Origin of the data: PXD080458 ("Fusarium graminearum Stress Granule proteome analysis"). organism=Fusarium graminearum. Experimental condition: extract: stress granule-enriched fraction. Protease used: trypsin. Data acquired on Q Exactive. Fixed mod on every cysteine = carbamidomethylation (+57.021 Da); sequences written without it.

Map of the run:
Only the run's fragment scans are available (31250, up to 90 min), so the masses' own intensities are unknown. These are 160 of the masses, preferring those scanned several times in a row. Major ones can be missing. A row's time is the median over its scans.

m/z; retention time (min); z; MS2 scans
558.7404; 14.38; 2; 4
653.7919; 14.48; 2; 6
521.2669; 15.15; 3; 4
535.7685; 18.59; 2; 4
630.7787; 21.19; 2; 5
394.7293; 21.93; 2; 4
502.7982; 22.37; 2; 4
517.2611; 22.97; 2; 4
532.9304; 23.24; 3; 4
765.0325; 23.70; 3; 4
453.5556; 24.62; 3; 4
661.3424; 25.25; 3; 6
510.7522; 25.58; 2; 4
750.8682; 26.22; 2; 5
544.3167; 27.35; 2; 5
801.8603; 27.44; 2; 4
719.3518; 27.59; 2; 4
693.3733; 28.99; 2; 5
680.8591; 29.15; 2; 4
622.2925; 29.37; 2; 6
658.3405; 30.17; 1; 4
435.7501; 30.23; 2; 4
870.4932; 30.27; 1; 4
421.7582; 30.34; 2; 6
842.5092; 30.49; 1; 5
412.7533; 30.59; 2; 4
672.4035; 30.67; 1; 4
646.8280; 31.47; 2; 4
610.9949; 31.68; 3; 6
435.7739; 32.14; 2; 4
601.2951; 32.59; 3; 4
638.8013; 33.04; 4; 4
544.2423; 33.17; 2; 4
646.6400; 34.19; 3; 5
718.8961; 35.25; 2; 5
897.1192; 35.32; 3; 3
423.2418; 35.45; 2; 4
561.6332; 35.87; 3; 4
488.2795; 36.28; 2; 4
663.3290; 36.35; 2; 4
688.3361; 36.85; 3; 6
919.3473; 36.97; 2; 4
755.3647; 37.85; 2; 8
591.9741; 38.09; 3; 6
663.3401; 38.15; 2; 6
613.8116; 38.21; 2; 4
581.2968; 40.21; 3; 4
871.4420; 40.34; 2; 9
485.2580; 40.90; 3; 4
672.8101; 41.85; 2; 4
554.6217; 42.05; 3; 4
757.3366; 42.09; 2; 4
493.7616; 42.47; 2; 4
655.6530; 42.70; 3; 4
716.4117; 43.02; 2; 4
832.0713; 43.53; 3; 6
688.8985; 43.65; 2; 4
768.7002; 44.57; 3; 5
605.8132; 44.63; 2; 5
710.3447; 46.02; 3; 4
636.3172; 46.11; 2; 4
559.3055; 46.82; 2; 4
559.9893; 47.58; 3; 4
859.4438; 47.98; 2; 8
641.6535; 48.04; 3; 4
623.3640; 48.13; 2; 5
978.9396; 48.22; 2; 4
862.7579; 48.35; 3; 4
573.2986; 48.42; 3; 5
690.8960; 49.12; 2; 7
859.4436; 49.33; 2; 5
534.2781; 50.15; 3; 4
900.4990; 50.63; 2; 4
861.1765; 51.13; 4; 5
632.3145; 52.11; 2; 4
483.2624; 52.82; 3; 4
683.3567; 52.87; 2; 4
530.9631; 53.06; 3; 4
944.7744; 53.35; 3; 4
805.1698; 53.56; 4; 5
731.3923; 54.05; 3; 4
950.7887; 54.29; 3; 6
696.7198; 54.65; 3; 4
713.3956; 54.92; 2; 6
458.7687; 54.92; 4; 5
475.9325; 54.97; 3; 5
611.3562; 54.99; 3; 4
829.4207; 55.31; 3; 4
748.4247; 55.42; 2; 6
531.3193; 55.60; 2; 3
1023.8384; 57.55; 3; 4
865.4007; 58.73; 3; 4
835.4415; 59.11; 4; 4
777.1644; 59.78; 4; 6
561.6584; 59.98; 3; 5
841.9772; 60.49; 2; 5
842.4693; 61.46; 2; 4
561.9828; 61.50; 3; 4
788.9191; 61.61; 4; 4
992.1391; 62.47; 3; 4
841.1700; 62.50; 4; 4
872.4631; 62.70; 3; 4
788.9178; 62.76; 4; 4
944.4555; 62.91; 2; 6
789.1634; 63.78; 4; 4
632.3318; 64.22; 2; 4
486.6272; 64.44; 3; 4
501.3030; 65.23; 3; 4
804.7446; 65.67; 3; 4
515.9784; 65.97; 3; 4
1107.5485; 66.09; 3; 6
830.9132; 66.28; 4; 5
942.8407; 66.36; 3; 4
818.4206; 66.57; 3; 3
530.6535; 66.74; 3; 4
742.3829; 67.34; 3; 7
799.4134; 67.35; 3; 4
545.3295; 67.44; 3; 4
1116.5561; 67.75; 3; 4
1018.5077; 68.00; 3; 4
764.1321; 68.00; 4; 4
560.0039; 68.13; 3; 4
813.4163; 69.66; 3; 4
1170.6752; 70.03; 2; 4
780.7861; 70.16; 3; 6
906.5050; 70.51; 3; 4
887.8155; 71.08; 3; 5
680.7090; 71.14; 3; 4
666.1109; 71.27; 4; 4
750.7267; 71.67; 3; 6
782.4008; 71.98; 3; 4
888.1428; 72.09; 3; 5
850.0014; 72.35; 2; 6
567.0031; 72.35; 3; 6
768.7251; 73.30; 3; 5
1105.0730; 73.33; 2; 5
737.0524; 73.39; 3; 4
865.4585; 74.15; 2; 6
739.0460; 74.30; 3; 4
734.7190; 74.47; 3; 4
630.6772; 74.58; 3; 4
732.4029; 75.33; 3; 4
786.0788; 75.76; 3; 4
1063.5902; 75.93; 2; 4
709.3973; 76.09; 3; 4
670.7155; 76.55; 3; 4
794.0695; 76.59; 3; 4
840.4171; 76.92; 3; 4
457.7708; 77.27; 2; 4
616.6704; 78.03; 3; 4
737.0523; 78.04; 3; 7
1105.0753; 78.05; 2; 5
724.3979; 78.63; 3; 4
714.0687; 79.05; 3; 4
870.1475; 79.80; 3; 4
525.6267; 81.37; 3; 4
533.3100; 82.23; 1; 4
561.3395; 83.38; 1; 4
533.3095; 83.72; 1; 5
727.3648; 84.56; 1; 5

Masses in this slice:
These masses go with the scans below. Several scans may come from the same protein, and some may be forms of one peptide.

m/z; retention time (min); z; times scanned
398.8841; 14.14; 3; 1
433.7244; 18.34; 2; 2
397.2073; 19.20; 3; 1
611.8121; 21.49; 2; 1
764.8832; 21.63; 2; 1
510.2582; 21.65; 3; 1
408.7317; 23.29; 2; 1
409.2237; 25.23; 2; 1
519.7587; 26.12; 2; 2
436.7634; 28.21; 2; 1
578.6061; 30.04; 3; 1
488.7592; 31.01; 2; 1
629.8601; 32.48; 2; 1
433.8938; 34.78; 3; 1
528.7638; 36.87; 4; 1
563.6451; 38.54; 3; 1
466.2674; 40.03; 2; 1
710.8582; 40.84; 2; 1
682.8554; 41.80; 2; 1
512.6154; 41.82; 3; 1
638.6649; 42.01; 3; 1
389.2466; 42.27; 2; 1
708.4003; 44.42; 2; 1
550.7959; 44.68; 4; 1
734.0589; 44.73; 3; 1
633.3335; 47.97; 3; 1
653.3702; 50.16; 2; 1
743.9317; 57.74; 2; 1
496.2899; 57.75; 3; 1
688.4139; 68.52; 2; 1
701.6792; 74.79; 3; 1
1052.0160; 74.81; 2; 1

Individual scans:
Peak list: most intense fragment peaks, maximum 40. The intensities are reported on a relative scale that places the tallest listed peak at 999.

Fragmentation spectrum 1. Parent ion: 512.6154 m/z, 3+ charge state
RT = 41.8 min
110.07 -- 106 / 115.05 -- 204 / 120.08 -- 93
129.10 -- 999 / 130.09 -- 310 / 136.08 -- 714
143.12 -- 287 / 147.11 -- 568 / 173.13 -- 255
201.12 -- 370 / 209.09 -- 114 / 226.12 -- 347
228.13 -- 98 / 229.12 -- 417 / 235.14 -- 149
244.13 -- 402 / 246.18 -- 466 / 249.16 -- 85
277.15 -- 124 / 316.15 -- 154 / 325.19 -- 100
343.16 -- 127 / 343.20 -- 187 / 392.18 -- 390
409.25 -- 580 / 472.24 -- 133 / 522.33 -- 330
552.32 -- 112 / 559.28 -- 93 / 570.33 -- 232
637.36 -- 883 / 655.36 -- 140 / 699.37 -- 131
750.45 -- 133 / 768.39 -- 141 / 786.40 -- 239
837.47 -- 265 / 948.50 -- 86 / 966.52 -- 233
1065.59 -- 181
Labelled peaks: 147.11 [y_1], 246.18 [y_2], 409.25 [y_3], 522.33 [y_4], 637.36 [y_5], 837.47 [y_7], 966.52 [y_8], 1065.59 [y_9], 115.05 [b_2], 228.13 [b_3], 343.16 [b_4], 570.33 [b_6], 699.37 [b_7], 786.40 [b_8], 129.10 [y_1-H2O], 130.09 [y_1-NH3], 948.50 [y_8-H2O], 552.32 [b_6-H2O], 277.15 [b_6-NH3++], 768.39 [b_8-H2O], 173.13 [internal-SI-CO], 201.12 [internal-SI], 229.12 [internal-ID], 244.13 [internal-DK], 316.15 [internal-VES], 343.20 [internal-DKV], 392.18 [internal-DIY], 472.24 [internal-DKVE], 136.08 [imm(Y)]
Candidate sequences:
- GGIDKVESIDIYVK, 0.99

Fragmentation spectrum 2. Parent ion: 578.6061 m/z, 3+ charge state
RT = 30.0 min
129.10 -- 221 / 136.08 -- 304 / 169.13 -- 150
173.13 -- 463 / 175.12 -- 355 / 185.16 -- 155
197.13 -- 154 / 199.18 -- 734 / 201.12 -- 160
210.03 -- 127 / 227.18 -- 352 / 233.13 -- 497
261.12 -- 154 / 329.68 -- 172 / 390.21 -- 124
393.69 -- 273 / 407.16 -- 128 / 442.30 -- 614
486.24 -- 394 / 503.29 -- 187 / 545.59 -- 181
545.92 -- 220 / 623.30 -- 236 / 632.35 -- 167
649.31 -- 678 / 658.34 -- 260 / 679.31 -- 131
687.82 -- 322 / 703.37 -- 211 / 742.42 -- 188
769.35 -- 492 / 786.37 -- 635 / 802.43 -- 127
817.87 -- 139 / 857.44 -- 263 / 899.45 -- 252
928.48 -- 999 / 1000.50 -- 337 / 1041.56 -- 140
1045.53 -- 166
Labelled peaks: 175.12 [y_1], 486.24 [y_4], 649.31 [y_5], 786.37 [y_6], 393.69 [y_6++], 899.45 [y_7], 1000.50 [y_8], 623.30 [y_10++], 687.82 [y_11++], 769.35 [y_12++], 817.87 [y_13++], 545.59 [y_13+++], 197.13 [b_2], 169.13 [a_2], 233.13 [internal-PY-CO], 261.12 [internal-PY], 407.16 [internal-YEN], 136.08 [imm(Y)], 545.92 [y_13+++ iso1]
Candidate sequences:
- VPYENMTLHYSSHR, 0.99

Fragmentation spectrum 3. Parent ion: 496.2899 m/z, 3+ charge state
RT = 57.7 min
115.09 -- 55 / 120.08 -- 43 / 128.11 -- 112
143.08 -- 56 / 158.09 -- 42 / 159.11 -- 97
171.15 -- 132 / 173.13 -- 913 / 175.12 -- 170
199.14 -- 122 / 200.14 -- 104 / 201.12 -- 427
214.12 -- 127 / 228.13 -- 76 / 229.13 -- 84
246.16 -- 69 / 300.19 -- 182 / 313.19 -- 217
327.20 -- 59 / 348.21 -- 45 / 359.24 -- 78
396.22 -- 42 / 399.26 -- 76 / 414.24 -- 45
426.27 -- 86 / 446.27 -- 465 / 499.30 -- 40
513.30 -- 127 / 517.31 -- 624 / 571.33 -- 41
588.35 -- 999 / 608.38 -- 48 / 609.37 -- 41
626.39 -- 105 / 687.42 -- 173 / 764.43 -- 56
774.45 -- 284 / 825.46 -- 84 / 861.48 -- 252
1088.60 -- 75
Labelled peaks: 175.12 [y_1], 246.16 [y_2], 359.24 [y_3], 446.27 [y_4], 517.31 [y_5], 588.35 [y_6], 687.42 [y_7], 774.45 [y_8], 861.48 [y_9], 1088.60 [y_11], 201.12 [b_2], 300.19 [b_3], 399.26 [b_4], 513.30 [b_5], 626.39 [b_6], 158.09 [y_1-NH3], 229.13 [y_2-NH3], 499.30 [y_5-H2O], 571.33 [y_6-NH3], 608.38 [b_6-H2O], 173.13 [a_2], 115.09 [internal-AA-CO], 143.08 [internal-AA], 171.15 [internal-VV-CO], 199.14 [internal-VV], 200.14 [internal-NL-CO], 214.12 [internal-VN], 228.13 [internal-NL], 313.19 [internal-VVN], 327.20 [internal-VNL], 414.24 [internal-VNLS], 426.27 [internal-VVNL]
Candidate sequences:
- TVVVNLSSVAASLAR, 0.99

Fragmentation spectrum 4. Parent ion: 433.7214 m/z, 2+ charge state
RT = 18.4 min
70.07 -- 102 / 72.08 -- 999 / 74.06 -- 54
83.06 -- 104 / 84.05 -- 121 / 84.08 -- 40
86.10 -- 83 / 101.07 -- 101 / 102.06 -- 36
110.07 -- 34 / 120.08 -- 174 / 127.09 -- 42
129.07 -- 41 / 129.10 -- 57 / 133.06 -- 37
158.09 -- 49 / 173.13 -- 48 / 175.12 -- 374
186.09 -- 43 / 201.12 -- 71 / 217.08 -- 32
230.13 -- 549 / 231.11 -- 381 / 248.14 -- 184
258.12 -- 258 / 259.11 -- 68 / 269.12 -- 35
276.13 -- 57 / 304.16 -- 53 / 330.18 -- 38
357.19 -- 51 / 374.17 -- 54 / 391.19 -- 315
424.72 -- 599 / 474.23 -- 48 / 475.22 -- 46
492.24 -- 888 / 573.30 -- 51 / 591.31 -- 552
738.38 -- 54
Labelled peaks: 175.12 [y_1], 304.16 [y_2], 391.19 [y_3], 492.24 [y_4], 591.31 [y_5], 738.38 [y_6], 276.13 [b_2], 158.09 [y_1-NH3], 374.17 [y_3-NH3], 474.23 [y_4-H2O], 475.22 [y_4-NH3], 573.30 [y_5-H2O], 258.12 [b_2-H2O], 259.11 [b_2-NH3], 357.19 [b_3-H2O], 101.07 [a_1], 248.14 [a_2], 424.72 [precursor-H2O++], 173.13 [internal-VT-CO], 201.12 [internal-VT], 217.08 [internal-SE], 72.08 [imm(V)], 74.06 [imm(T)], 84.05 [imm(E-H2O)], 102.06 [imm(E)], 120.08 [imm(F)]
Candidate sequences:
- QFVTSER, 0.99

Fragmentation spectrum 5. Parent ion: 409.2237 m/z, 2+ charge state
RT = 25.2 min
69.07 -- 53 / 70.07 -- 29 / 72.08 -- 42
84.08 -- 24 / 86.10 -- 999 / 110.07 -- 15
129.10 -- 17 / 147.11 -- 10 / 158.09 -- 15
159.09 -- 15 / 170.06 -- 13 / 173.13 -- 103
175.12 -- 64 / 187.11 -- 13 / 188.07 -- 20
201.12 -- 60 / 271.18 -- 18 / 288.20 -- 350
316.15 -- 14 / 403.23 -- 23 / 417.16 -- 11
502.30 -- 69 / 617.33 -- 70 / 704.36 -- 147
Labelled peaks: 175.12 [y_1], 288.20 [y_2], 403.23 [y_3], 502.30 [y_4], 617.33 [y_5], 704.36 [y_6], 201.12 [b_2], 316.15 [b_3], 158.09 [y_1-NH3], 271.18 [y_2-NH3], 173.13 [a_2], 417.16 [internal-SDVD], 72.08 [imm(V)], 86.10 [imm(L/I)]
Candidate sequences:
- ISDVDLR, 0.99

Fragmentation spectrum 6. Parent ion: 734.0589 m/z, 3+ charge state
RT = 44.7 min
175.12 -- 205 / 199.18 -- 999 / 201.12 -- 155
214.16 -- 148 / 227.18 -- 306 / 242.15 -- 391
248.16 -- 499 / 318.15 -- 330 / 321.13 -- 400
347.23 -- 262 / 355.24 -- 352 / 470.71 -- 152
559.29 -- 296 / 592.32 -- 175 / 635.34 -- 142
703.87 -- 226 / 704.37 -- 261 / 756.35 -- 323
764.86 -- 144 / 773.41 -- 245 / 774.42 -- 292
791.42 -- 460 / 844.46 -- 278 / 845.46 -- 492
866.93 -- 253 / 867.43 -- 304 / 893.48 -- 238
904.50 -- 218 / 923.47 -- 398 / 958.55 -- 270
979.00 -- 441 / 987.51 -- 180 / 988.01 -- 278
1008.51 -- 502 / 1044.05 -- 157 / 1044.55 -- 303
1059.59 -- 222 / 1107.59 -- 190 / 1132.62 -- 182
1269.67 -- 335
Labelled peaks: 248.16 [y_2], 347.23 [y_3], 704.37 [y_6], 791.42 [y_7], 904.50 [y_8], 1132.62 [y_10], 1269.67 [y_11], 635.34 [y_11++], 703.87 [y_12++], 866.93 [y_14++], 923.47 [y_15++], 987.51 [y_16++], 1044.05 [y_17++], 227.18 [b_2], 355.24 [b_3], 773.41 [y_7-H2O], 979.00 [y_16-NH3++], 199.18 [a_2], 201.12 [internal-IS], 214.16 [internal-LQ-CO], 242.15 [internal-LQ], 867.43 [y_14++ iso1], 1044.55 [y_17++ iso1]
Candidate sequences:
- ILQLYYHHDLISEEVVTK, 0.99

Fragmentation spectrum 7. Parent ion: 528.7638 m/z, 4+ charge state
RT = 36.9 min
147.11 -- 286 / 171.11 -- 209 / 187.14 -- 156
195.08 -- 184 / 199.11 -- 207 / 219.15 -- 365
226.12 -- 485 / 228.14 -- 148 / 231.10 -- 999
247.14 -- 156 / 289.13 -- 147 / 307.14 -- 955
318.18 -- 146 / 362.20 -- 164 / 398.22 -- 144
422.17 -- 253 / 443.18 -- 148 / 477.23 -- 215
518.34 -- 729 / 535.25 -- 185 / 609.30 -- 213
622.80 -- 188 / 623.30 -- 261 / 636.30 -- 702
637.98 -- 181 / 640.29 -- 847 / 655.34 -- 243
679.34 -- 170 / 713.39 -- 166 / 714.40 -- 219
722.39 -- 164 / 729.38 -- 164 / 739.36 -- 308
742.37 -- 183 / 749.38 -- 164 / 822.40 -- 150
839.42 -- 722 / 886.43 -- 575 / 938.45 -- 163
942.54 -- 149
Labelled peaks: 147.11 [y_1], 307.14 [y_2], 422.17 [y_3], 535.25 [y_4], 636.30 [y_5], 749.38 [y_6], 886.43 [y_7], 622.80 [y_10++], 679.34 [y_11++], 289.13 [y_2-H2O], 195.08 [b_2-NH3], 443.18 [internal-PETD], 623.30 [y_10++ iso1]
Candidate sequences:
- NPETDVVIKDDHITLDCK, 0.99

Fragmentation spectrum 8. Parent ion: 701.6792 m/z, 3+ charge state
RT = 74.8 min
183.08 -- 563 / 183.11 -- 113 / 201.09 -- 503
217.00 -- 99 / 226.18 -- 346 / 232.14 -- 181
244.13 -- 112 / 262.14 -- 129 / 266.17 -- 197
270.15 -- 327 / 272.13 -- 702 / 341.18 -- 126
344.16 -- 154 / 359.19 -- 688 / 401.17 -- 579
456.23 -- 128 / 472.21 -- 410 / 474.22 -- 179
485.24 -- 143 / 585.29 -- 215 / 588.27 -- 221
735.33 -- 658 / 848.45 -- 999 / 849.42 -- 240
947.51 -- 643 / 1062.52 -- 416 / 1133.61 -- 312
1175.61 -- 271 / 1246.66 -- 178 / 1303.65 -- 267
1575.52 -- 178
Labelled peaks: 262.14 [y_2], 359.19 [y_3], 474.22 [y_4], 588.27 [y_5], 735.33 [y_6], 1062.52 [y_9], 1175.61 [y_10], 1303.65 [y_12], 201.09 [b_2], 272.13 [b_3], 401.17 [b_4], 472.21 [b_5], 585.29 [b_6], 341.18 [y_3-H2O], 183.08 [b_2-H2O], 244.13 [a_3], 344.16 [internal-SQGA]
Candidate sequences:
- (+42.01)-SAAEALSQGALDVIFNDPDK, 0.99

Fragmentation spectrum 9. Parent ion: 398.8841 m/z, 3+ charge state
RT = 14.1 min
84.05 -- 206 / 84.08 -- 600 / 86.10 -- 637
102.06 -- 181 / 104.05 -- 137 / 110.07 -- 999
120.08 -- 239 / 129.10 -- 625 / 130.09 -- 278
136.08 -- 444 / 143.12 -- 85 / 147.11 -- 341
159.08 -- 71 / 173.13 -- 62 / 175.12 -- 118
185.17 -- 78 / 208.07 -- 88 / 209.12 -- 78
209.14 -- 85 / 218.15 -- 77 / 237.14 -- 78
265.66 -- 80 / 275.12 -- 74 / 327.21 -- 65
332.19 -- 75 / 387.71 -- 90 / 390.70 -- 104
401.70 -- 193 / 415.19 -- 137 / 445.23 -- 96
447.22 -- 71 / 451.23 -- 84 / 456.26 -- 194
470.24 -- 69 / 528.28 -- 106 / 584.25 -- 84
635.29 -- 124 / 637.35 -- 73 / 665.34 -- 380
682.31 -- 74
Labelled peaks: 147.11 [y_1], 265.66 [y_4++], 415.19 [b_3], 528.28 [b_4], 665.34 [b_5], 401.70 [b_6++], 451.23 [b_7++], 129.10 [y_1-H2O], 130.09 [y_1-NH3], 637.35 [a_5], 209.14 [internal-HV-CO], 237.14 [internal-HV], 275.12 [internal-HH], 84.05 [imm(E-H2O)], 84.08 [imm(K-NH3)], 86.10 [imm(L/I)], 102.06 [imm(E)], 110.07 [imm(H)], 120.08 [imm(F)]
Candidate sequences:
- REEIHHVFK, 0.99

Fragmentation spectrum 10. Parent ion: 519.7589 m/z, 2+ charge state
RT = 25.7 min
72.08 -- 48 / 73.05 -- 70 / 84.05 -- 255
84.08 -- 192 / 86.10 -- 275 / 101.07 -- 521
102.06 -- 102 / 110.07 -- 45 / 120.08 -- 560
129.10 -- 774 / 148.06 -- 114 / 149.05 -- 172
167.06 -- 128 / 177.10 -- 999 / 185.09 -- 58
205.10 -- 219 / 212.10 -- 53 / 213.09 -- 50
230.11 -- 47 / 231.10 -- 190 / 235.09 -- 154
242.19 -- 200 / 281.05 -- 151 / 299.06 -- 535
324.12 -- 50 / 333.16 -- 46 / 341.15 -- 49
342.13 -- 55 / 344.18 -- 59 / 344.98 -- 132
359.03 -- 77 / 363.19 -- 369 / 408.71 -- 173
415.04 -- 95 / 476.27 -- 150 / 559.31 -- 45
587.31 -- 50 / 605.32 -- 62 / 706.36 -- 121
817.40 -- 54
Labelled peaks: 148.06 [y_1], 235.09 [y_2], 363.19 [y_3], 476.27 [y_4], 605.32 [y_5], 706.36 [y_6], 205.10 [b_2], 333.16 [b_3], 587.31 [y_5-H2O], 817.40 [y_7-NH3], 408.71 [y_7-H2O++], 177.10 [a_2], 212.10 [internal-QT-H2O], 213.09 [internal-TE-H2O], 230.11 [internal-QT], 231.10 [internal-TE], 242.19 [internal-IK], 344.18 [internal-TEI], 84.05 [imm(E-H2O)], 84.08 [imm(K-NH3)], 86.10 [imm(L/I)], 101.07 [imm(Q)], 102.06 [imm(E)], 120.08 [imm(F)]
Candidate sequences:
- GFQTEIKSE, 0.99

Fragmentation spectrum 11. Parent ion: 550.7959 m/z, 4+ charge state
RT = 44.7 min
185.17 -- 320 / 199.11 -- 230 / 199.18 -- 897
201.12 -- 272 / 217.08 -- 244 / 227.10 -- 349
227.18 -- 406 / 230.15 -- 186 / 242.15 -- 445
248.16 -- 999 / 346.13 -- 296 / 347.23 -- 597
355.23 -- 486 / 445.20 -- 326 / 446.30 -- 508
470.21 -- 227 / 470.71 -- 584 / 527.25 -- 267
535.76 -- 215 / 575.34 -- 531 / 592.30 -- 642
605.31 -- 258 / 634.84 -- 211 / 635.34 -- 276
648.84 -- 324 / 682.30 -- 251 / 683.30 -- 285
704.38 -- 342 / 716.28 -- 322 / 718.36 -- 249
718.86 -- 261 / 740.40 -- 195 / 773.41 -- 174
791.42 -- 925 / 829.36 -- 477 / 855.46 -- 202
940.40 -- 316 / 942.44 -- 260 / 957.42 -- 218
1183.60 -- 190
Same neutral mass as scan 6, in a different charge state and at about the same time. Recurring here: scan 6's b_2, b_3, y_2, y_3, y_6, y_7 and y_11++.
Labelled peaks: 248.16 [y_2], 347.23 [y_3], 446.30 [y_4], 575.34 [y_5], 704.38 [y_6], 791.42 [y_7], 635.34 [y_11++], 227.18 [b_2], 355.23 [b_3], 1183.60 [b_9], 592.30 [b_9++], 648.84 [b_10++], 230.15 [y_2-H2O], 773.41 [y_7-H2O], 199.18 [a_2], 201.12 [internal-IS], 217.08 [internal-SE], 242.15 [internal-LQ], 346.13 [internal-SEE], 445.20 [internal-SEEV]
Candidate sequences:
- ILQLYYHHDLISEEVVTK, 0.99

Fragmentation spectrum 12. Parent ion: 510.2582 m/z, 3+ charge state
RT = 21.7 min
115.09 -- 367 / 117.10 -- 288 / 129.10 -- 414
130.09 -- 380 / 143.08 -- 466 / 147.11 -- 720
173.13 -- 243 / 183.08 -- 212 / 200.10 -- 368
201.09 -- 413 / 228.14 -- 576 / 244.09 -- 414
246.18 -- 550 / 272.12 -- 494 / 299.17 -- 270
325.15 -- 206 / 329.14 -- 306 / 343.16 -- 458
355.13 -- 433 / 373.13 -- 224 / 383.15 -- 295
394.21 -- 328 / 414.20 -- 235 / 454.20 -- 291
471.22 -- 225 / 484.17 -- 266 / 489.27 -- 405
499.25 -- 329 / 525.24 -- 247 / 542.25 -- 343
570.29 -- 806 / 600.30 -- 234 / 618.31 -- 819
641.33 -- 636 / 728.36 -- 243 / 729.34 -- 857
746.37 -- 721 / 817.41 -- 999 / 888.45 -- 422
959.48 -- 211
Labelled peaks: 147.11 [y_1], 246.18 [y_2], 489.27 [y_4], 618.31 [y_5], 746.37 [y_6], 817.41 [y_7], 888.45 [y_8], 959.48 [y_9], 228.14 [b_2], 299.17 [b_3], 499.25 [b_5], 570.29 [b_6], 641.33 [b_7], 129.10 [y_1-H2O], 130.09 [y_1-NH3], 600.30 [y_5-H2O], 728.36 [y_6-H2O], 729.34 [y_6-NH3], 115.09 [internal-AA-CO], 143.08 [internal-AA], 183.08 [internal-AE-H2O], 200.10 [internal-QA], 201.09 [internal-AE], 244.09 [internal-EN], 272.12 [internal-AEA], 325.15 [internal-NEV-H2O], 329.14 [internal-QAE], 343.16 [internal-NEV], 355.13 [internal-ENE-H2O], 373.13 [internal-ENE]
Candidate sequences:
- VQAEAAAAAQENEVK, 0.99

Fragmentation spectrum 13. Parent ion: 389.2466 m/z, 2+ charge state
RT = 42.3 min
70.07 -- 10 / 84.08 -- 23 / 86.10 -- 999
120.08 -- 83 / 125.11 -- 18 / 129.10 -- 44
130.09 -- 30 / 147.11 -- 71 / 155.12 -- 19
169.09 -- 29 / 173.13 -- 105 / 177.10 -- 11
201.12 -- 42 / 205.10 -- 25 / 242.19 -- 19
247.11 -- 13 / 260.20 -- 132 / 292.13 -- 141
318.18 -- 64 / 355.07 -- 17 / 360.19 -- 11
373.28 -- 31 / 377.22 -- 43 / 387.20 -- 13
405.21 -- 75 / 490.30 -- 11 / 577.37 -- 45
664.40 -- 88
Labelled peaks: 147.11 [y_1], 260.20 [y_2], 373.28 [y_3], 577.37 [y_5], 664.40 [y_6], 201.12 [b_2], 405.21 [b_4], 129.10 [y_1-H2O], 130.09 [y_1-NH3], 242.19 [y_2-H2O], 387.20 [b_4-H2O], 173.13 [a_2], 377.22 [a_4], 177.10 [internal-GF-CO], 205.10 [internal-GF], 292.13 [internal-SGF], 318.18 [internal-GFI], 84.08 [imm(K-NH3)], 86.10 [imm(L/I)], 120.08 [imm(F)]
Candidate sequences:
- LSGFILK, 0.99

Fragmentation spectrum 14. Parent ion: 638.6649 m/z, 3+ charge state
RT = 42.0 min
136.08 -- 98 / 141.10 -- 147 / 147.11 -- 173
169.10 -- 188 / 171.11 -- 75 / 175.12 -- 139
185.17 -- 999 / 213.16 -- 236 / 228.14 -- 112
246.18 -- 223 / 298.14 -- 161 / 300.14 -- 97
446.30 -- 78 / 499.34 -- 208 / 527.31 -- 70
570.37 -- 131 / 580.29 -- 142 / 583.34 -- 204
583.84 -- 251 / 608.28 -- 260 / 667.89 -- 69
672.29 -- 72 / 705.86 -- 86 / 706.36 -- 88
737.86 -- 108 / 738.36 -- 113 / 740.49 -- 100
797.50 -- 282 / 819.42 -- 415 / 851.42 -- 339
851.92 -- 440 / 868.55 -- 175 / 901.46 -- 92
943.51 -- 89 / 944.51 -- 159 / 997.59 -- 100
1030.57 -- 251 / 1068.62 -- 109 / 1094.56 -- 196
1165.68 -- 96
Labelled peaks: 147.11 [y_1], 246.18 [y_2], 446.30 [y_4], 1094.56 [y_9], 737.86 [y_13++], 851.42 [y_16++], 213.16 [b_2], 1030.57 [y_9-CH4SO], 705.86 [y_13-CH4SO++], 819.42 [y_16-CH4SO++], 185.17 [a_2], 228.14 [internal-GGL], 706.36 [y_13-CH4SO++ iso1], 738.36 [y_13++ iso1], 851.92 [y_16++ iso1]
Candidate sequences:
- LVGGLGADHPEM(+15.99)FQSIVK, 0.90
Probably mixed in: LGINYQKPMAVPAPAEAGGLAPVKR, charge 4, m/z 637.86; its peaks: 171.11 [b_2], 175.12 [y_1], 499.34 [y_4], 570.37 [y_5], 740.49 [y_7], 797.50 [y_8], 868.55 [y_9], 997.59 [y_10], 1068.62 [y_11], 1165.68 [y_12]

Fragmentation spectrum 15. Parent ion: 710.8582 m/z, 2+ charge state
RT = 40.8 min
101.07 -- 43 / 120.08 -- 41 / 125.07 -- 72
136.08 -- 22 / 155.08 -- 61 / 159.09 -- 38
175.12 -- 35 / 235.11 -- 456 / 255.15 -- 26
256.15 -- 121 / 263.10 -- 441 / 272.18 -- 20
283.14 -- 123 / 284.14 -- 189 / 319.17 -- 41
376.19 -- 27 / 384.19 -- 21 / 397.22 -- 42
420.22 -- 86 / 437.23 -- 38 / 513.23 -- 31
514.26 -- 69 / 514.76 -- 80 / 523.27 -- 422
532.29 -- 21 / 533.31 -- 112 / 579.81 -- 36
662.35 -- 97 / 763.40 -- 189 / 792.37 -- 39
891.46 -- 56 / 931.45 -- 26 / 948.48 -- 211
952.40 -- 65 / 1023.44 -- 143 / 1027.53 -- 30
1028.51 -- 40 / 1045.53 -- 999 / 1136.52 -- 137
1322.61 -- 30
Labelled peaks: 175.12 [y_1], 319.17 [y_3], 420.22 [y_4], 533.31 [y_5], 662.35 [y_6], 763.40 [y_7], 891.46 [y_8], 948.48 [y_9], 1045.53 [y_10], 523.27 [y_10++], 579.81 [y_11++], 263.10 [b_2], 376.19 [b_3], 437.23 [y_8-H2O++], 931.45 [y_9-NH3], 1027.53 [y_10-H2O], 1028.51 [y_10-NH3], 514.26 [y_10-H2O++], 514.76 [y_10-NH3++], 235.11 [a_2], 155.08 [internal-PG], 283.14 [internal-PGQ], 384.19 [internal-PGQT], 513.23 [internal-PGQTE], 101.07 [imm(Q)], 120.08 [imm(F)]
Candidate sequences:
- DFIPGQTELTSGR, 0.99

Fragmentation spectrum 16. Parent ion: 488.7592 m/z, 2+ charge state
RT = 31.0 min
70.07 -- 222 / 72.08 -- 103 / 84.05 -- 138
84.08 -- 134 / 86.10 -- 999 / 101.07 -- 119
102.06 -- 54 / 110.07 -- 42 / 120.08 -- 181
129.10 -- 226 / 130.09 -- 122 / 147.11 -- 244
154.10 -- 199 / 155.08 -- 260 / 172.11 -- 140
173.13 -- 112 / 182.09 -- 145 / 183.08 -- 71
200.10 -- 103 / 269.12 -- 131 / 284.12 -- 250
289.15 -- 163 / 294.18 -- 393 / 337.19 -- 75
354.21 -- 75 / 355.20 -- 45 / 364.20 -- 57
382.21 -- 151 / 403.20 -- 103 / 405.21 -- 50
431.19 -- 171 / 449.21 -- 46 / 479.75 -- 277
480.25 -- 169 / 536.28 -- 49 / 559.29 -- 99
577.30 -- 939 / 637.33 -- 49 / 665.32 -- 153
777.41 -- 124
Labelled peaks: 147.11 [y_1], 294.18 [y_2], 480.25 [y_4], 577.30 [y_5], 289.15 [y_5++], 777.41 [y_7], 200.10 [b_2], 129.10 [y_1-H2O], 130.09 [y_1-NH3], 405.21 [y_3-H2O], 559.29 [y_5-H2O], 182.09 [b_2-H2O], 183.08 [b_2-NH3], 269.12 [b_3-H2O], 382.21 [b_4-H2O], 536.28 [b_6-H2O], 665.32 [b_7-H2O], 101.07 [a_1], 172.11 [a_2], 479.75 [precursor-H2O++], 155.08 [internal-PG], 284.12 [internal-PGE], 355.20 [internal-SLPG], 431.19 [internal-PGEF], 70.07 [imm(P)], 84.05 [imm(E-H2O)], 84.08 [imm(K-NH3)], 86.10 [imm(L/I)], 102.06 [imm(E)], 120.08 [imm(F)]
Candidate sequences:
- QASLPGEFK, 0.99

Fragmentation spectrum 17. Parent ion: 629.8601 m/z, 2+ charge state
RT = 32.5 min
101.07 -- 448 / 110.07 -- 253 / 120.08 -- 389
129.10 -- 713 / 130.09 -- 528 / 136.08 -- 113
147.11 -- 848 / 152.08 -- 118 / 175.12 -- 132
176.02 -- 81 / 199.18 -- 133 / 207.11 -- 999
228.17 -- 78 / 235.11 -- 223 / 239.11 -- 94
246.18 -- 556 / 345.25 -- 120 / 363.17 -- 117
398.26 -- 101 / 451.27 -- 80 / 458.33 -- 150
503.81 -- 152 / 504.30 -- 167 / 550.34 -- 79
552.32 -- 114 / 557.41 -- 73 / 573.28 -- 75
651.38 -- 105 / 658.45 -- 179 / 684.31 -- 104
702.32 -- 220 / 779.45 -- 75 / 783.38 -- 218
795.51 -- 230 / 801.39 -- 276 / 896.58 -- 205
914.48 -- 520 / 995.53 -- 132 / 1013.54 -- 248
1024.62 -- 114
Labelled peaks: 147.11 [y_1], 246.18 [y_2], 345.25 [y_3], 458.33 [y_4], 557.41 [y_5], 658.45 [y_6], 795.51 [y_7], 398.26 [y_7++], 1024.62 [y_9], 235.11 [b_2], 363.17 [b_3], 702.32 [b_6], 801.39 [b_7], 914.48 [b_8], 1013.54 [b_9], 129.10 [y_1-H2O], 130.09 [y_1-NH3], 228.17 [y_2-H2O], 503.81 [y_9-H2O++], 504.30 [y_9-NH3++], 684.31 [b_6-H2O], 783.38 [b_7-H2O], 995.53 [b_9-H2O], 207.11 [a_2], 239.11 [internal-TH], 451.27 [internal-HTVL], 101.07 [imm(Q)], 110.07 [imm(H)], 120.08 [imm(F)]
Candidate sequences:
- SFQTHTVLVVK, 0.99

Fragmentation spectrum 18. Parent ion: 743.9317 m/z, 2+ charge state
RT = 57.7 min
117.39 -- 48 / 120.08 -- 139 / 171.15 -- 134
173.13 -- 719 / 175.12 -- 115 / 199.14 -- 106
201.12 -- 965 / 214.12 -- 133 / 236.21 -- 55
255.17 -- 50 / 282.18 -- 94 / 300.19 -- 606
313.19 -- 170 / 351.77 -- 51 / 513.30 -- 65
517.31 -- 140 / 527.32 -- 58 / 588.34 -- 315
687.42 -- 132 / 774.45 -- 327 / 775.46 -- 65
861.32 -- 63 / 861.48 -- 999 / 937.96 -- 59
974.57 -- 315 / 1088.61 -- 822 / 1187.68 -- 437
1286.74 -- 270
Same neutral mass as scan 3, in a different charge state and at about the same time. Shared peaks include that scan's b_5, y_1, y_5, y_6, y_7, y_8, y_9 and y_11.
Labelled peaks: 175.12 [y_1], 517.31 [y_5], 588.34 [y_6], 687.42 [y_7], 774.45 [y_8], 861.48 [y_9], 974.57 [y_10], 1088.61 [y_11], 1187.68 [y_12], 1286.74 [y_13], 201.12 [b_2], 300.19 [b_3], 513.30 [b_5], 282.18 [b_3-H2O], 173.13 [a_2], 171.15 [internal-VV-CO], 199.14 [internal-VV], 214.12 [internal-VN], 313.19 [internal-VVN]
Candidate sequences:
- TVVVNLSSVAASLAR, 0.99

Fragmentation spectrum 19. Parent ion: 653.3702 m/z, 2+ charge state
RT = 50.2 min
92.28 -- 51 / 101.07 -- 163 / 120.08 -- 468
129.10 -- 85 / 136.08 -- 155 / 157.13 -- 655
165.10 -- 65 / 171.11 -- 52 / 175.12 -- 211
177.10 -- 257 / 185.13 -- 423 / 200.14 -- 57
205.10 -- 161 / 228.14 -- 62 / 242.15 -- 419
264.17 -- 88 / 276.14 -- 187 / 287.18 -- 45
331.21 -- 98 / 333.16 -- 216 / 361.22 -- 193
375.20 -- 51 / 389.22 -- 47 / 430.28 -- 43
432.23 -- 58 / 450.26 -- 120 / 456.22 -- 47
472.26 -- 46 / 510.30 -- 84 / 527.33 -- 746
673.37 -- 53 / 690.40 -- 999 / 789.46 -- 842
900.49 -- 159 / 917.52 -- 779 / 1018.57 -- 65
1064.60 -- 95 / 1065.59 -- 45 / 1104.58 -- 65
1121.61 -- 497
Labelled peaks: 175.12 [y_1], 331.21 [y_3], 430.28 [y_4], 527.33 [y_5], 690.40 [y_6], 789.46 [y_7], 917.52 [y_8], 1064.60 [y_9], 1121.61 [y_10], 185.13 [b_2], 242.15 [b_3], 389.22 [b_4], 510.30 [y_5-NH3], 673.37 [y_6-NH3], 900.49 [y_8-NH3], 1104.58 [y_10-NH3], 157.13 [a_2], 361.22 [a_4], 171.11 [internal-LG], 177.10 [internal-GF-CO], 200.14 [internal-QV-CO], 205.10 [internal-GF], 228.14 [internal-QV], 276.14 [internal-FQ], 333.16 [internal-GFQ], 375.20 [internal-FQV], 432.23 [internal-GFQV], 101.07 [imm(Q)], 120.08 [imm(F)], 136.08 [imm(Y)]
Candidate sequences:
- ALGFQVYPVGVR, 0.99

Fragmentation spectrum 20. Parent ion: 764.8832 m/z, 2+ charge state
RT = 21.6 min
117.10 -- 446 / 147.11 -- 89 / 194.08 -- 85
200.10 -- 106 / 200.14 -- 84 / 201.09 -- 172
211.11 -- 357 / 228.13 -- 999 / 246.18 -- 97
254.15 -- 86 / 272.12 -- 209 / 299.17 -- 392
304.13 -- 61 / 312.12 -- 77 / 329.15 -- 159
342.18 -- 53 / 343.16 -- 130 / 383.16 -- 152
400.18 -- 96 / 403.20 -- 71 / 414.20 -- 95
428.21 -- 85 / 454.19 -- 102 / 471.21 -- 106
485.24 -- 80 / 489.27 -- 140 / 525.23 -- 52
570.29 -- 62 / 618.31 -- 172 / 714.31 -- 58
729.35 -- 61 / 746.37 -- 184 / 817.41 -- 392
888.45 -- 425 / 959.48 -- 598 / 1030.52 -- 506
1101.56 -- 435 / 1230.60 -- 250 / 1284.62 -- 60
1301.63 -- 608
Same neutral mass as scan 12, in a different charge state and at about the same time. Shared peaks include that scan's y_1, y_2, y_4, y_5, y_6, y_7, y_8 and y_9.
Labelled peaks: 147.11 [y_1], 246.18 [y_2], 489.27 [y_4], 618.31 [y_5], 746.37 [y_6], 817.41 [y_7], 888.45 [y_8], 959.48 [y_9], 1030.52 [y_10], 1101.56 [y_11], 1230.60 [y_12], 1301.63 [y_13], 228.13 [b_2], 299.17 [b_3], 428.21 [b_4], 570.29 [b_6], 729.35 [y_6-NH3], 1284.62 [y_13-NH3], 211.11 [b_2-NH3], 200.14 [a_2], 200.10 [internal-QA], 201.09 [internal-AE], 272.12 [internal-AEA], 329.15 [internal-QAE], 342.18 [internal-AAAQ], 343.16 [internal-NEV], 400.18 [internal-QAEA]
Candidate sequences:
- VQAEAAAAAQENEVK, 0.99

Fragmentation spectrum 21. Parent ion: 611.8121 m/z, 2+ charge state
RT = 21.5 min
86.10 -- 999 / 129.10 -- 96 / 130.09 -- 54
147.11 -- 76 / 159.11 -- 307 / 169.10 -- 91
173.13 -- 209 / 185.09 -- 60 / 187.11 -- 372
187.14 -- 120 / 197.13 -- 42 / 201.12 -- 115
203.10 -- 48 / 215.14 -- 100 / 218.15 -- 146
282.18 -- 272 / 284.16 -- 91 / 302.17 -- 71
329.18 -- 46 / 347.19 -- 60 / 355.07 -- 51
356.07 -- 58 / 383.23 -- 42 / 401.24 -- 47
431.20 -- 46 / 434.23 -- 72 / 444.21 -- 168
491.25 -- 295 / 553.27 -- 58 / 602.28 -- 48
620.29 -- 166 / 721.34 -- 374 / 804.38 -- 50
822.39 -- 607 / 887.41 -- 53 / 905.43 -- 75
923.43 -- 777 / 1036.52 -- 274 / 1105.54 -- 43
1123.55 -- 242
Labelled peaks: 147.11 [y_1], 218.15 [y_2], 347.19 [y_3], 434.23 [y_4], 491.25 [y_5], 620.29 [y_6], 721.34 [y_7], 822.39 [y_8], 923.43 [y_9], 1036.52 [y_10], 1123.55 [y_11], 187.11 [b_2], 401.24 [b_4], 129.10 [y_1-H2O], 130.09 [y_1-NH3], 201.12 [y_2-NH3], 329.18 [y_3-H2O], 602.28 [y_6-H2O], 804.38 [y_8-H2O], 905.43 [y_9-H2O], 1105.54 [y_11-H2O], 553.27 [y_11-H2O++], 169.10 [b_2-H2O], 282.18 [b_3-H2O], 383.23 [b_4-H2O], 159.11 [a_2], 185.09 [internal-TT-H2O], 187.14 [internal-LT-CO], 197.13 [internal-LT-H2O], 203.10 [internal-TT], 215.14 [internal-LT], 284.16 [internal-SLT-H2O], 302.17 [internal-SLT], 86.10 [imm(L/I)]
Candidate sequences:
- VSLTTTEGSEAK, 0.99

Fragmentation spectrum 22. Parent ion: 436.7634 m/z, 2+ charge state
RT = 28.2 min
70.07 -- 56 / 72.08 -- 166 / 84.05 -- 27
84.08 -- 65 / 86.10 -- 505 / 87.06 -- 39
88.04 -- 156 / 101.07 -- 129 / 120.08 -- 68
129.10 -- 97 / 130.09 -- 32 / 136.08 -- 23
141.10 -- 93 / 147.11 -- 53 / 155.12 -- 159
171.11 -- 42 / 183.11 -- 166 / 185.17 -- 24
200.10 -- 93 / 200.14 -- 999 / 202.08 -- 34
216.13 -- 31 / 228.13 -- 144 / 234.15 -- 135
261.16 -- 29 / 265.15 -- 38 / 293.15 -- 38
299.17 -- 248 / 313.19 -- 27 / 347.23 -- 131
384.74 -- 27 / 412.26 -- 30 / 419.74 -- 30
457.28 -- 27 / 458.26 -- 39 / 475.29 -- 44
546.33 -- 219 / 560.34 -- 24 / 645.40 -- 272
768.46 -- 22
Labelled peaks: 147.11 [y_1], 234.15 [y_2], 347.23 [y_3], 475.29 [y_4], 546.33 [y_5], 645.40 [y_6], 228.13 [b_2], 129.10 [y_1-H2O], 130.09 [y_1-NH3], 216.13 [y_2-H2O], 457.28 [y_4-H2O], 458.26 [y_4-NH3], 265.15 [y_5-NH3++], 87.06 [a_1], 200.14 [a_2], 171.11 [internal-VA], 200.10 [internal-AQ], 299.17 [internal-VAQ], 313.19 [internal-AQI], 412.26 [internal-IVAQ], 72.08 [imm(V)], 84.05 [imm(Q-NH3)], 84.08 [imm(K-NH3)], 86.10 [imm(L/I)], 101.07 [imm(Q)]
Candidate sequences:
- NIVAQISK, 0.99

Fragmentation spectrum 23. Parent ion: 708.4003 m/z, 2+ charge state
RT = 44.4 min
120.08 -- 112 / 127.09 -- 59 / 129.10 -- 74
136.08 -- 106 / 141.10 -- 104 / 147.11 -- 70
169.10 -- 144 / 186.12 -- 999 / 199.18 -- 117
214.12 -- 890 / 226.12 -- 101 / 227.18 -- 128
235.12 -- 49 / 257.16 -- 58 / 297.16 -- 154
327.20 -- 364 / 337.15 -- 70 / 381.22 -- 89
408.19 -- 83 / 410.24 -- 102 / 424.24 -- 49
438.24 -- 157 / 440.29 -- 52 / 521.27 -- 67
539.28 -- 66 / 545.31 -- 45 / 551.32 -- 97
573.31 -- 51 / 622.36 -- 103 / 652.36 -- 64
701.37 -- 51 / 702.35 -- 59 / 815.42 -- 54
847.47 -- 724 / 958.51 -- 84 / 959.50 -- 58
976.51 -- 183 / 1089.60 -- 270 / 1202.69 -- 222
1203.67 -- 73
Labelled peaks: 147.11 [y_1], 438.24 [y_3], 551.32 [y_4], 622.36 [y_5], 847.47 [y_7], 424.24 [y_7++], 976.51 [y_8], 1089.60 [y_9], 1202.69 [y_10], 214.12 [b_2], 327.20 [b_3], 440.29 [b_4], 129.10 [y_1-H2O], 257.16 [y_2-H2O], 958.51 [y_8-H2O], 186.12 [a_2], 199.18 [internal-IL-CO], 226.12 [internal-PQ], 227.18 [internal-IL], 297.16 [internal-PQA], 410.24 [internal-PQAL], 573.31 [internal-PQALY], 701.37 [internal-PQALYQ], 136.08 [imm(Y)]
Candidate sequences:
- NVILEPQALYQK, 0.99

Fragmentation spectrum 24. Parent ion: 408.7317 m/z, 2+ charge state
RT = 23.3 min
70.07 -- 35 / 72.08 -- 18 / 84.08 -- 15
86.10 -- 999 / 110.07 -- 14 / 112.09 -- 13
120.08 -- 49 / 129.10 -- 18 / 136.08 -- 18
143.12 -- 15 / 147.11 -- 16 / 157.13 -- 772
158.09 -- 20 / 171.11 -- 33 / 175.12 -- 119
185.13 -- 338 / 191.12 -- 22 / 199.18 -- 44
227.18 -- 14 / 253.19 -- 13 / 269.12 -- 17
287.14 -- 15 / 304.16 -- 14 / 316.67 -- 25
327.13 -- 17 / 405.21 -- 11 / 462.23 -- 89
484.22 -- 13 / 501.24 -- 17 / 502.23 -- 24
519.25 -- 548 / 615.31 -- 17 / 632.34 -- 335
Labelled peaks: 175.12 [y_1], 304.16 [y_2], 405.21 [y_3], 462.23 [y_4], 519.25 [y_5], 632.34 [y_6], 316.67 [y_6++], 185.13 [b_2], 158.09 [y_1-NH3], 287.14 [y_2-NH3], 501.24 [y_5-H2O], 502.23 [y_5-NH3], 615.31 [y_6-NH3], 157.13 [a_2], 143.12 [internal-LG-CO], 171.11 [internal-LG], 199.18 [internal-LL-CO], 227.18 [internal-LL], 86.10 [imm(L/I)], 112.09 [imm(R-NH3)]
Candidate sequences:
- ALLGGTER, 0.99

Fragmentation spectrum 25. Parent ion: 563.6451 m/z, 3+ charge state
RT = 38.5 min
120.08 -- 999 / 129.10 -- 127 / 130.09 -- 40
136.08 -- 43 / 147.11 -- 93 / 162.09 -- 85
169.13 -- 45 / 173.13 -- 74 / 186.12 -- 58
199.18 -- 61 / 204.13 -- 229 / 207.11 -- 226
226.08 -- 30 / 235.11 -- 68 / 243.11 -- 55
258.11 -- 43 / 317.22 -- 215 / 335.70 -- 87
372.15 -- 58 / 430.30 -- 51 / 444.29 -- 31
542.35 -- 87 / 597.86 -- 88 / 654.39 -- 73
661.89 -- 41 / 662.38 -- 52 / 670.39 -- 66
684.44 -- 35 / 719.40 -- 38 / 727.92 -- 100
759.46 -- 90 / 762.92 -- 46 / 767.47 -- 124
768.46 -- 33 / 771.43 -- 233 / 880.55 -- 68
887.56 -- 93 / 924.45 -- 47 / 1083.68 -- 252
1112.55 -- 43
Labelled peaks: 147.11 [y_1], 204.13 [y_2], 317.22 [y_3], 430.30 [y_4], 759.46 [y_7], 887.56 [y_8], 444.29 [y_8++], 1083.68 [y_10], 542.35 [y_10++], 727.92 [y_13++], 771.43 [y_14++], 235.11 [b_2], 129.10 [y_1-H2O], 130.09 [y_1-NH3], 186.12 [y_2-H2O], 597.86 [y_11-H2O++], 661.89 [y_12-H2O++], 662.38 [y_12-NH3++], 719.40 [y_13-NH3++], 762.92 [y_14-NH3++], 207.11 [a_2], 243.11 [internal-NQ], 258.11 [internal-QE], 372.15 [internal-NQE], 654.39 [internal-PVKDTL], 120.08 [imm(F)]
Candidate sequences:
- FSNQEPVKDTLILGK, 0.99

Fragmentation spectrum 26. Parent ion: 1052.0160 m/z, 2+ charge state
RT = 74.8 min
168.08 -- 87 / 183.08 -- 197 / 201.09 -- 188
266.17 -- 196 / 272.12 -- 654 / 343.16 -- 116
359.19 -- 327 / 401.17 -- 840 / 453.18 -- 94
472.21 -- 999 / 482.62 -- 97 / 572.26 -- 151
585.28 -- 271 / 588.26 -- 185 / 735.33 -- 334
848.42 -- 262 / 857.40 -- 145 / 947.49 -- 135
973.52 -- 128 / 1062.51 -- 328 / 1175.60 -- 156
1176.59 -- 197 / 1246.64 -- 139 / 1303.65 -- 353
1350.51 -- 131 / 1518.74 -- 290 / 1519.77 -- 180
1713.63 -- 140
Same neutral mass as scan 8, at another charge and at about the same time. Shared peaks include scan 8's b_5, b_6, y_3, y_5, y_6, y_9, y_10 and y_12.
Labelled peaks: 359.19 [y_3], 588.26 [y_5], 735.33 [y_6], 848.42 [y_7], 947.49 [y_8], 1062.51 [y_9], 1175.60 [y_10], 1246.64 [y_11], 1303.65 [y_12], 1518.74 [y_14], 201.09 [b_2], 272.12 [b_3], 401.17 [b_4], 472.21 [b_5], 585.28 [b_6], 857.40 [b_9], 183.08 [b_2-H2O], 343.16 [internal-AAEA], 1176.59 [y_10 iso1]
Candidate sequences:
- (+42.01)-SAAEALSQGALDVIFNDPDK, 0.99

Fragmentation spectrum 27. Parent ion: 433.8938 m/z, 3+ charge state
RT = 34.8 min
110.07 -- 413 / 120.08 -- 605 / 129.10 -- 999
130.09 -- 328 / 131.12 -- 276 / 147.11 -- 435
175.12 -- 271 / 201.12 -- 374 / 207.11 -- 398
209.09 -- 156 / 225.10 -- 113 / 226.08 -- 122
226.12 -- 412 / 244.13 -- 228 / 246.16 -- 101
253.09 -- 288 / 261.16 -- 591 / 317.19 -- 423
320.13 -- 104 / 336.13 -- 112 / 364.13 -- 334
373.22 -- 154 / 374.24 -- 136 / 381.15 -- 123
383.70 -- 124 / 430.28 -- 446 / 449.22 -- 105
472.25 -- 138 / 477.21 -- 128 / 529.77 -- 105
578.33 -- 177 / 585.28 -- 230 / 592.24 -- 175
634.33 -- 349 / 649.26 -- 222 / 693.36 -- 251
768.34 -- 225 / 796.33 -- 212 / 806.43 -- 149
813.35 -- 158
Labelled peaks: 147.11 [y_1], 261.16 [y_2], 374.24 [y_3], 578.33 [y_5], 693.36 [y_6], 806.43 [y_7], 472.25 [y_8++], 529.77 [y_9++], 129.10 [y_1-H2O], 130.09 [y_1-NH3], 244.13 [y_2-NH3], 585.28 [y_10-NH3++], 477.21 [b_4-NH3], 320.13 [internal-DGF], 381.15 [internal-QDH], 110.07 [imm(H)], 120.08 [imm(F)]
Candidate sequences:
- LQDHLDGFINK, 0.99

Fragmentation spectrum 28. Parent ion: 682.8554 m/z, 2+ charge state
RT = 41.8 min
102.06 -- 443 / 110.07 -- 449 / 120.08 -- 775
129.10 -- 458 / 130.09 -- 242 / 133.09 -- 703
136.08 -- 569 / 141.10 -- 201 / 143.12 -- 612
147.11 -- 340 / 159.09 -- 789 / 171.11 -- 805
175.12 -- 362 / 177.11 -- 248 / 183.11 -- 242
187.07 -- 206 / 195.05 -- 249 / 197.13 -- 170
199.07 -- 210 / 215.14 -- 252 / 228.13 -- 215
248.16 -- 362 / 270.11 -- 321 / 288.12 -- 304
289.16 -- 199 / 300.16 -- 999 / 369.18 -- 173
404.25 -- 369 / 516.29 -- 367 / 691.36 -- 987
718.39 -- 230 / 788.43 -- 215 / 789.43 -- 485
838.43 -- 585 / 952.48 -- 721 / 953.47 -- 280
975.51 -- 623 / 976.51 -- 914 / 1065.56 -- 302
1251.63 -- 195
Labelled peaks: 147.11 [y_1], 248.16 [y_2], 404.25 [y_4], 691.36 [y_7], 838.43 [y_8], 952.48 [y_9], 1065.56 [y_10], 1251.63 [y_12], 171.11 [b_2], 300.16 [b_3], 129.10 [y_1-H2O], 130.09 [y_1-NH3], 143.12 [a_2], 187.07 [internal-GE], 228.13 [internal-LN], 270.11 [internal-GTE-H2O], 288.12 [internal-GTE], 102.06 [imm(E)], 120.08 [imm(F)]
Candidate sequences:
- LGELNFGTEGVTK, 0.99

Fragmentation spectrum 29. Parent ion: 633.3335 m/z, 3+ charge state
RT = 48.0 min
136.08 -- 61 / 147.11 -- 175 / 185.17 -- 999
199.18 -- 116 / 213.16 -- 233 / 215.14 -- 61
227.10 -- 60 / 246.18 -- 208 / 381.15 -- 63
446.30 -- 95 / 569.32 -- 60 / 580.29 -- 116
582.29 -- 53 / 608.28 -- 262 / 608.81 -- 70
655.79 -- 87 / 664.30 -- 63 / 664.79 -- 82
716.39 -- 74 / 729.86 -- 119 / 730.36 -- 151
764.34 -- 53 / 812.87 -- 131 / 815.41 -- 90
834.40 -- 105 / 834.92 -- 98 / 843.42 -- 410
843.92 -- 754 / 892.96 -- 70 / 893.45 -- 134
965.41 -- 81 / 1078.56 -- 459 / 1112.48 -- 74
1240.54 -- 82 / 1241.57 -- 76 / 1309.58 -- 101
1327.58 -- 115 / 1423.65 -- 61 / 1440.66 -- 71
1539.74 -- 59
Relative to scan 14, this peptide measures about 15.99 Da lighter. Shared peaks include scan 14's b_2, y_1, y_2 and y_4. Moved by the same mass, divided by the ion's charge: that scan's y_9 to 1078.56, y_13++ to 729.86, y_16++ to 843.42.
Labelled peaks: 147.11 [y_1], 246.18 [y_2], 446.30 [y_4], 1078.56 [y_9], 729.86 [y_13++], 843.42 [y_16++], 892.96 [y_17++], 213.16 [b_2], 1539.74 [b_15], 215.14 [y_4-NH3++], 580.29 [b_12-H2O++], 185.17 [a_2], 227.10 [internal-PE], 381.15 [internal-GADH], 730.36 [y_13++ iso1], 843.92 [y_16++ iso1], 893.45 [y_17++ iso1]
Candidate sequences:
- LVGGLGADHPEMFQSIVK, 0.90

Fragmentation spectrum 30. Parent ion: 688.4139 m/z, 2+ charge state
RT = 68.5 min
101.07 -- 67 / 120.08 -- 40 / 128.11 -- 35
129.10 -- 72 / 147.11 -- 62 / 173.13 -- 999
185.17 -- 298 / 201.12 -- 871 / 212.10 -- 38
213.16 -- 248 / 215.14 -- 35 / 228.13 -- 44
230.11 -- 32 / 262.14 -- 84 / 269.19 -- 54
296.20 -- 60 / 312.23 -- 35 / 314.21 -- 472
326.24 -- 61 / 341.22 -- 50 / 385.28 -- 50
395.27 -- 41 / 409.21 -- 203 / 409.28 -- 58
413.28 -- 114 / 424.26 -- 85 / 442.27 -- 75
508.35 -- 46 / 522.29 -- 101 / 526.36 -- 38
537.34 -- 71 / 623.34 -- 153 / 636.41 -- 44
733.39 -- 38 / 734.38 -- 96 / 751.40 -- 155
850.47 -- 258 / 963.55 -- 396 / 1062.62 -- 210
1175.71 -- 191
Labelled peaks: 147.11 [y_1], 262.14 [y_2], 409.21 [y_3], 522.29 [y_4], 623.34 [y_5], 751.40 [y_6], 850.47 [y_7], 963.55 [y_8], 1062.62 [y_9], 1175.71 [y_10], 201.12 [b_2], 314.21 [b_3], 413.28 [b_4], 526.36 [b_5], 129.10 [y_1-H2O], 733.39 [y_6-H2O], 734.38 [y_6-NH3], 296.20 [b_3-H2O], 395.27 [b_4-H2O], 508.35 [b_5-H2O], 173.13 [a_2], 385.28 [a_4], 185.17 [internal-VL-CO], 212.10 [internal-QT-H2O], 213.16 [internal-VL], 215.14 [internal-TI], 228.13 [internal-VQ], 230.11 [internal-QT], 312.23 [internal-VLV], 326.24 [internal-LVL], 341.22 [internal-LVQ], 442.27 [internal-LVQT], 101.07 [imm(Q)], 120.08 [imm(F)]
Candidate sequences:
- TVLVLVQTIFDK, 0.99

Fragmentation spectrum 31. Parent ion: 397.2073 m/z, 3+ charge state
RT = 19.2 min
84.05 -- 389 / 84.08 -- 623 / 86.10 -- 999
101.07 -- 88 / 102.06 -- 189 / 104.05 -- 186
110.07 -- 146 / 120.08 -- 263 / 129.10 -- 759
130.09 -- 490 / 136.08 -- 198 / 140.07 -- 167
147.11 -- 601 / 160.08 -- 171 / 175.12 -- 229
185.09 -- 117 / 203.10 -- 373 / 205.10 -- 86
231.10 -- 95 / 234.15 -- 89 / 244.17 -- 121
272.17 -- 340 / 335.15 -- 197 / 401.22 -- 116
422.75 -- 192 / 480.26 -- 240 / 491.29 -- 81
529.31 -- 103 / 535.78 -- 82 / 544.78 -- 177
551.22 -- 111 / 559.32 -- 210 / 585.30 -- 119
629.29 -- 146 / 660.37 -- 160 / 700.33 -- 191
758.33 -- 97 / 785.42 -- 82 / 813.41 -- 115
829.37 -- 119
Labelled peaks: 147.11 [y_1], 422.75 [y_7++], 480.26 [y_8++], 544.78 [y_9++], 231.10 [b_2], 129.10 [y_1-H2O], 130.09 [y_1-NH3], 535.78 [y_9-H2O++], 203.10 [a_2], 84.05 [imm(E-H2O)], 84.08 [imm(K-NH3)], 86.10 [imm(L/I)], 102.06 [imm(E)]
Candidate sequences:
- TEDERVEALK, 0.90

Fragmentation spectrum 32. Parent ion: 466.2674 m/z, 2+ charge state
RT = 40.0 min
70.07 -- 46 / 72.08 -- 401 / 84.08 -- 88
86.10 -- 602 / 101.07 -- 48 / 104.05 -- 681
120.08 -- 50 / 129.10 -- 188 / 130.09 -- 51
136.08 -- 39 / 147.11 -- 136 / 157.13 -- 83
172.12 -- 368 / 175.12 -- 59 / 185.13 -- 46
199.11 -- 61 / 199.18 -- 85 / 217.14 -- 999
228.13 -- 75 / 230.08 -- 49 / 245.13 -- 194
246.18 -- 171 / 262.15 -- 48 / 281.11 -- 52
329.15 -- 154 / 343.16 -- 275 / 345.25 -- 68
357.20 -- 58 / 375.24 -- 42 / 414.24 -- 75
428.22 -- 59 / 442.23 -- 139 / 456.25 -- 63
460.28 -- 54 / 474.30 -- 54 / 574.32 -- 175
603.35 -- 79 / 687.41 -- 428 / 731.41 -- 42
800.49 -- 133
Labelled peaks: 147.11 [y_1], 246.18 [y_2], 345.25 [y_3], 460.28 [y_4], 574.32 [y_5], 687.41 [y_6], 800.49 [y_7], 245.13 [b_2], 129.10 [y_1-H2O], 130.09 [y_1-NH3], 217.14 [a_2], 228.13 [internal-IN], 230.08 [internal-ND], 329.15 [internal-NDV], 343.16 [internal-IND], 428.22 [internal-NDVV], 442.23 [internal-INDV], 72.08 [imm(V)], 84.08 [imm(K-NH3)], 86.10 [imm(L/I)], 104.05 [imm(M)]
Candidate sequences:
- MLINDVVK, 0.99

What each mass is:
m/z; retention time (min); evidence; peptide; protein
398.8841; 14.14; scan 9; REEIHHVFK; Ribophorin II C-terminal domain-containing protein (A0A4E9E309)
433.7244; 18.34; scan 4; QFVTSER; W2 domain-containing protein (A0A2H3HLK7)
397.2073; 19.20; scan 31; TEDERVEALK; Ribophorin II C-terminal domain-containing protein (A0A4E9E309)
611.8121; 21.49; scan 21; VSLTTTEGSEAK; Ribophorin II C-terminal domain-containing protein (A0A4E9E309)
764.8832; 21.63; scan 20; VQAEAAAAAQENEVK; W2 domain-containing protein (A0A2H3HLK7)
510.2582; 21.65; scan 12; VQAEAAAAAQENEVK; W2 domain-containing protein (A0A2H3HLK7)
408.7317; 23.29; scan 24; ALLGGTER; W2 domain-containing protein (A0A2H3HLK7)
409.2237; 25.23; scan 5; ISDVDLR; W2 domain-containing protein (A0A2H3HLK7)
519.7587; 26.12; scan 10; GFQTEIKSE; a variant or close relative of Ribophorin II C-terminal domain-containing protein (A0A4E9E309)
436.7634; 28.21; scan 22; NIVAQISK; W2 domain-containing protein (A0A2H3HLK7)
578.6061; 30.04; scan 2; VPYENMTLHYSSHR; Ribophorin II C-terminal domain-containing protein (A0A4E9E309)
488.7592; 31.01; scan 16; QASLPGEFK; W2 domain-containing protein (A0A2H3HLK7)
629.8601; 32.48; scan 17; SFQTHTVLVVK; Ribophorin II C-terminal domain-containing protein (A0A4E9E309)
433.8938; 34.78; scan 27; LQDHLDGFINK; W2 domain-containing protein (A0A2H3HLK7)
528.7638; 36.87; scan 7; NPETDVVIKDDHITLDCK; W2 domain-containing protein (A0A2H3HLK7)
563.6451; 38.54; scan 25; FSNQEPVKDTLILGK; Ribophorin II C-terminal domain-containing protein (A0A4E9E309)
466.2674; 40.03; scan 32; MLINDVVK; Ribophorin II C-terminal domain-containing protein (A0A4E9E309)
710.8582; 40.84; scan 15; DFIPGQTELTSGR; Ribophorin II C-terminal domain-containing protein (A0A4E9E309)
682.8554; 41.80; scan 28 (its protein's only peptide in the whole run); LGELNFGTEGVTK; Protein ecm33 (A0A2H3FFV3) (rests on one peptide)
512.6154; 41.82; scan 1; GGIDKVESIDIYVK; W2 domain-containing protein (A0A2H3HLK7)
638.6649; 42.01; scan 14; LVGGLGADHPEM(+15.99)FQSIVK; W2 domain-containing protein (A0A2H3HLK7)
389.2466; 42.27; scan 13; LSGFILK; W2 domain-containing protein (A0A2H3HLK7)
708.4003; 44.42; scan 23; NVILEPQALYQK; Ribophorin II C-terminal domain-containing protein (A0A4E9E309)
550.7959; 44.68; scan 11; ILQLYYHHDLISEEVVTK; W2 domain-containing protein (A0A2H3HLK7)
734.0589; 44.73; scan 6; ILQLYYHHDLISEEVVTK; W2 domain-containing protein (A0A2H3HLK7)
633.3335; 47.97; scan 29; LVGGLGADHPEMFQSIVK; W2 domain-containing protein (A0A2H3HLK7)
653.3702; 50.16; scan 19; ALGFQVYPVGVR; Ribophorin II C-terminal domain-containing protein (A0A4E9E309)
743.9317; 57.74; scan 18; TVVVNLSSVAASLAR; W2 domain-containing protein (A0A2H3HLK7)
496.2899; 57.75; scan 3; TVVVNLSSVAASLAR; W2 domain-containing protein (A0A2H3HLK7)
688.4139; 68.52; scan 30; TVLVLVQTIFDK; W2 domain-containing protein (A0A2H3HLK7)
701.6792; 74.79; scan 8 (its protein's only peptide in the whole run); (+42.01)-SAAEALSQGALDVIFNDPDK; Replication protein A subunit (A0A4E9DLU2) (rests on one peptide)
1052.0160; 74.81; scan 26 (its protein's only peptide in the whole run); (+42.01)-SAAEALSQGALDVIFNDPDK; Replication protein A subunit (A0A4E9DLU2) (rests on one peptide)

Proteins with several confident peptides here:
- Scans 1, 3, 4, 5, 6, 7, 11, 12, 13, 14, 16, 18, 20, 22, 24, 27, 29 and 30: 14 peptides of W2 domain-containing protein (FUG_LOCUS465461, A0A2H3HLK7, Gibberella zeae). These scans cover residues 35-49, 86-96, 105-122, 127-133, 136-142, 200-214, 231-239, 274-287, 299-318, 325-331 and 335-378 of its 420 residues.
- Scans 2, 9, 10, 15, 17, 19, 21, 23, 25, 31 and 32: 11 peptides of Ribophorin II C-terminal domain-containing protein (FUG_LOCUS392070, A0A4E9E309, Gibberella zeae) or of its close relatives.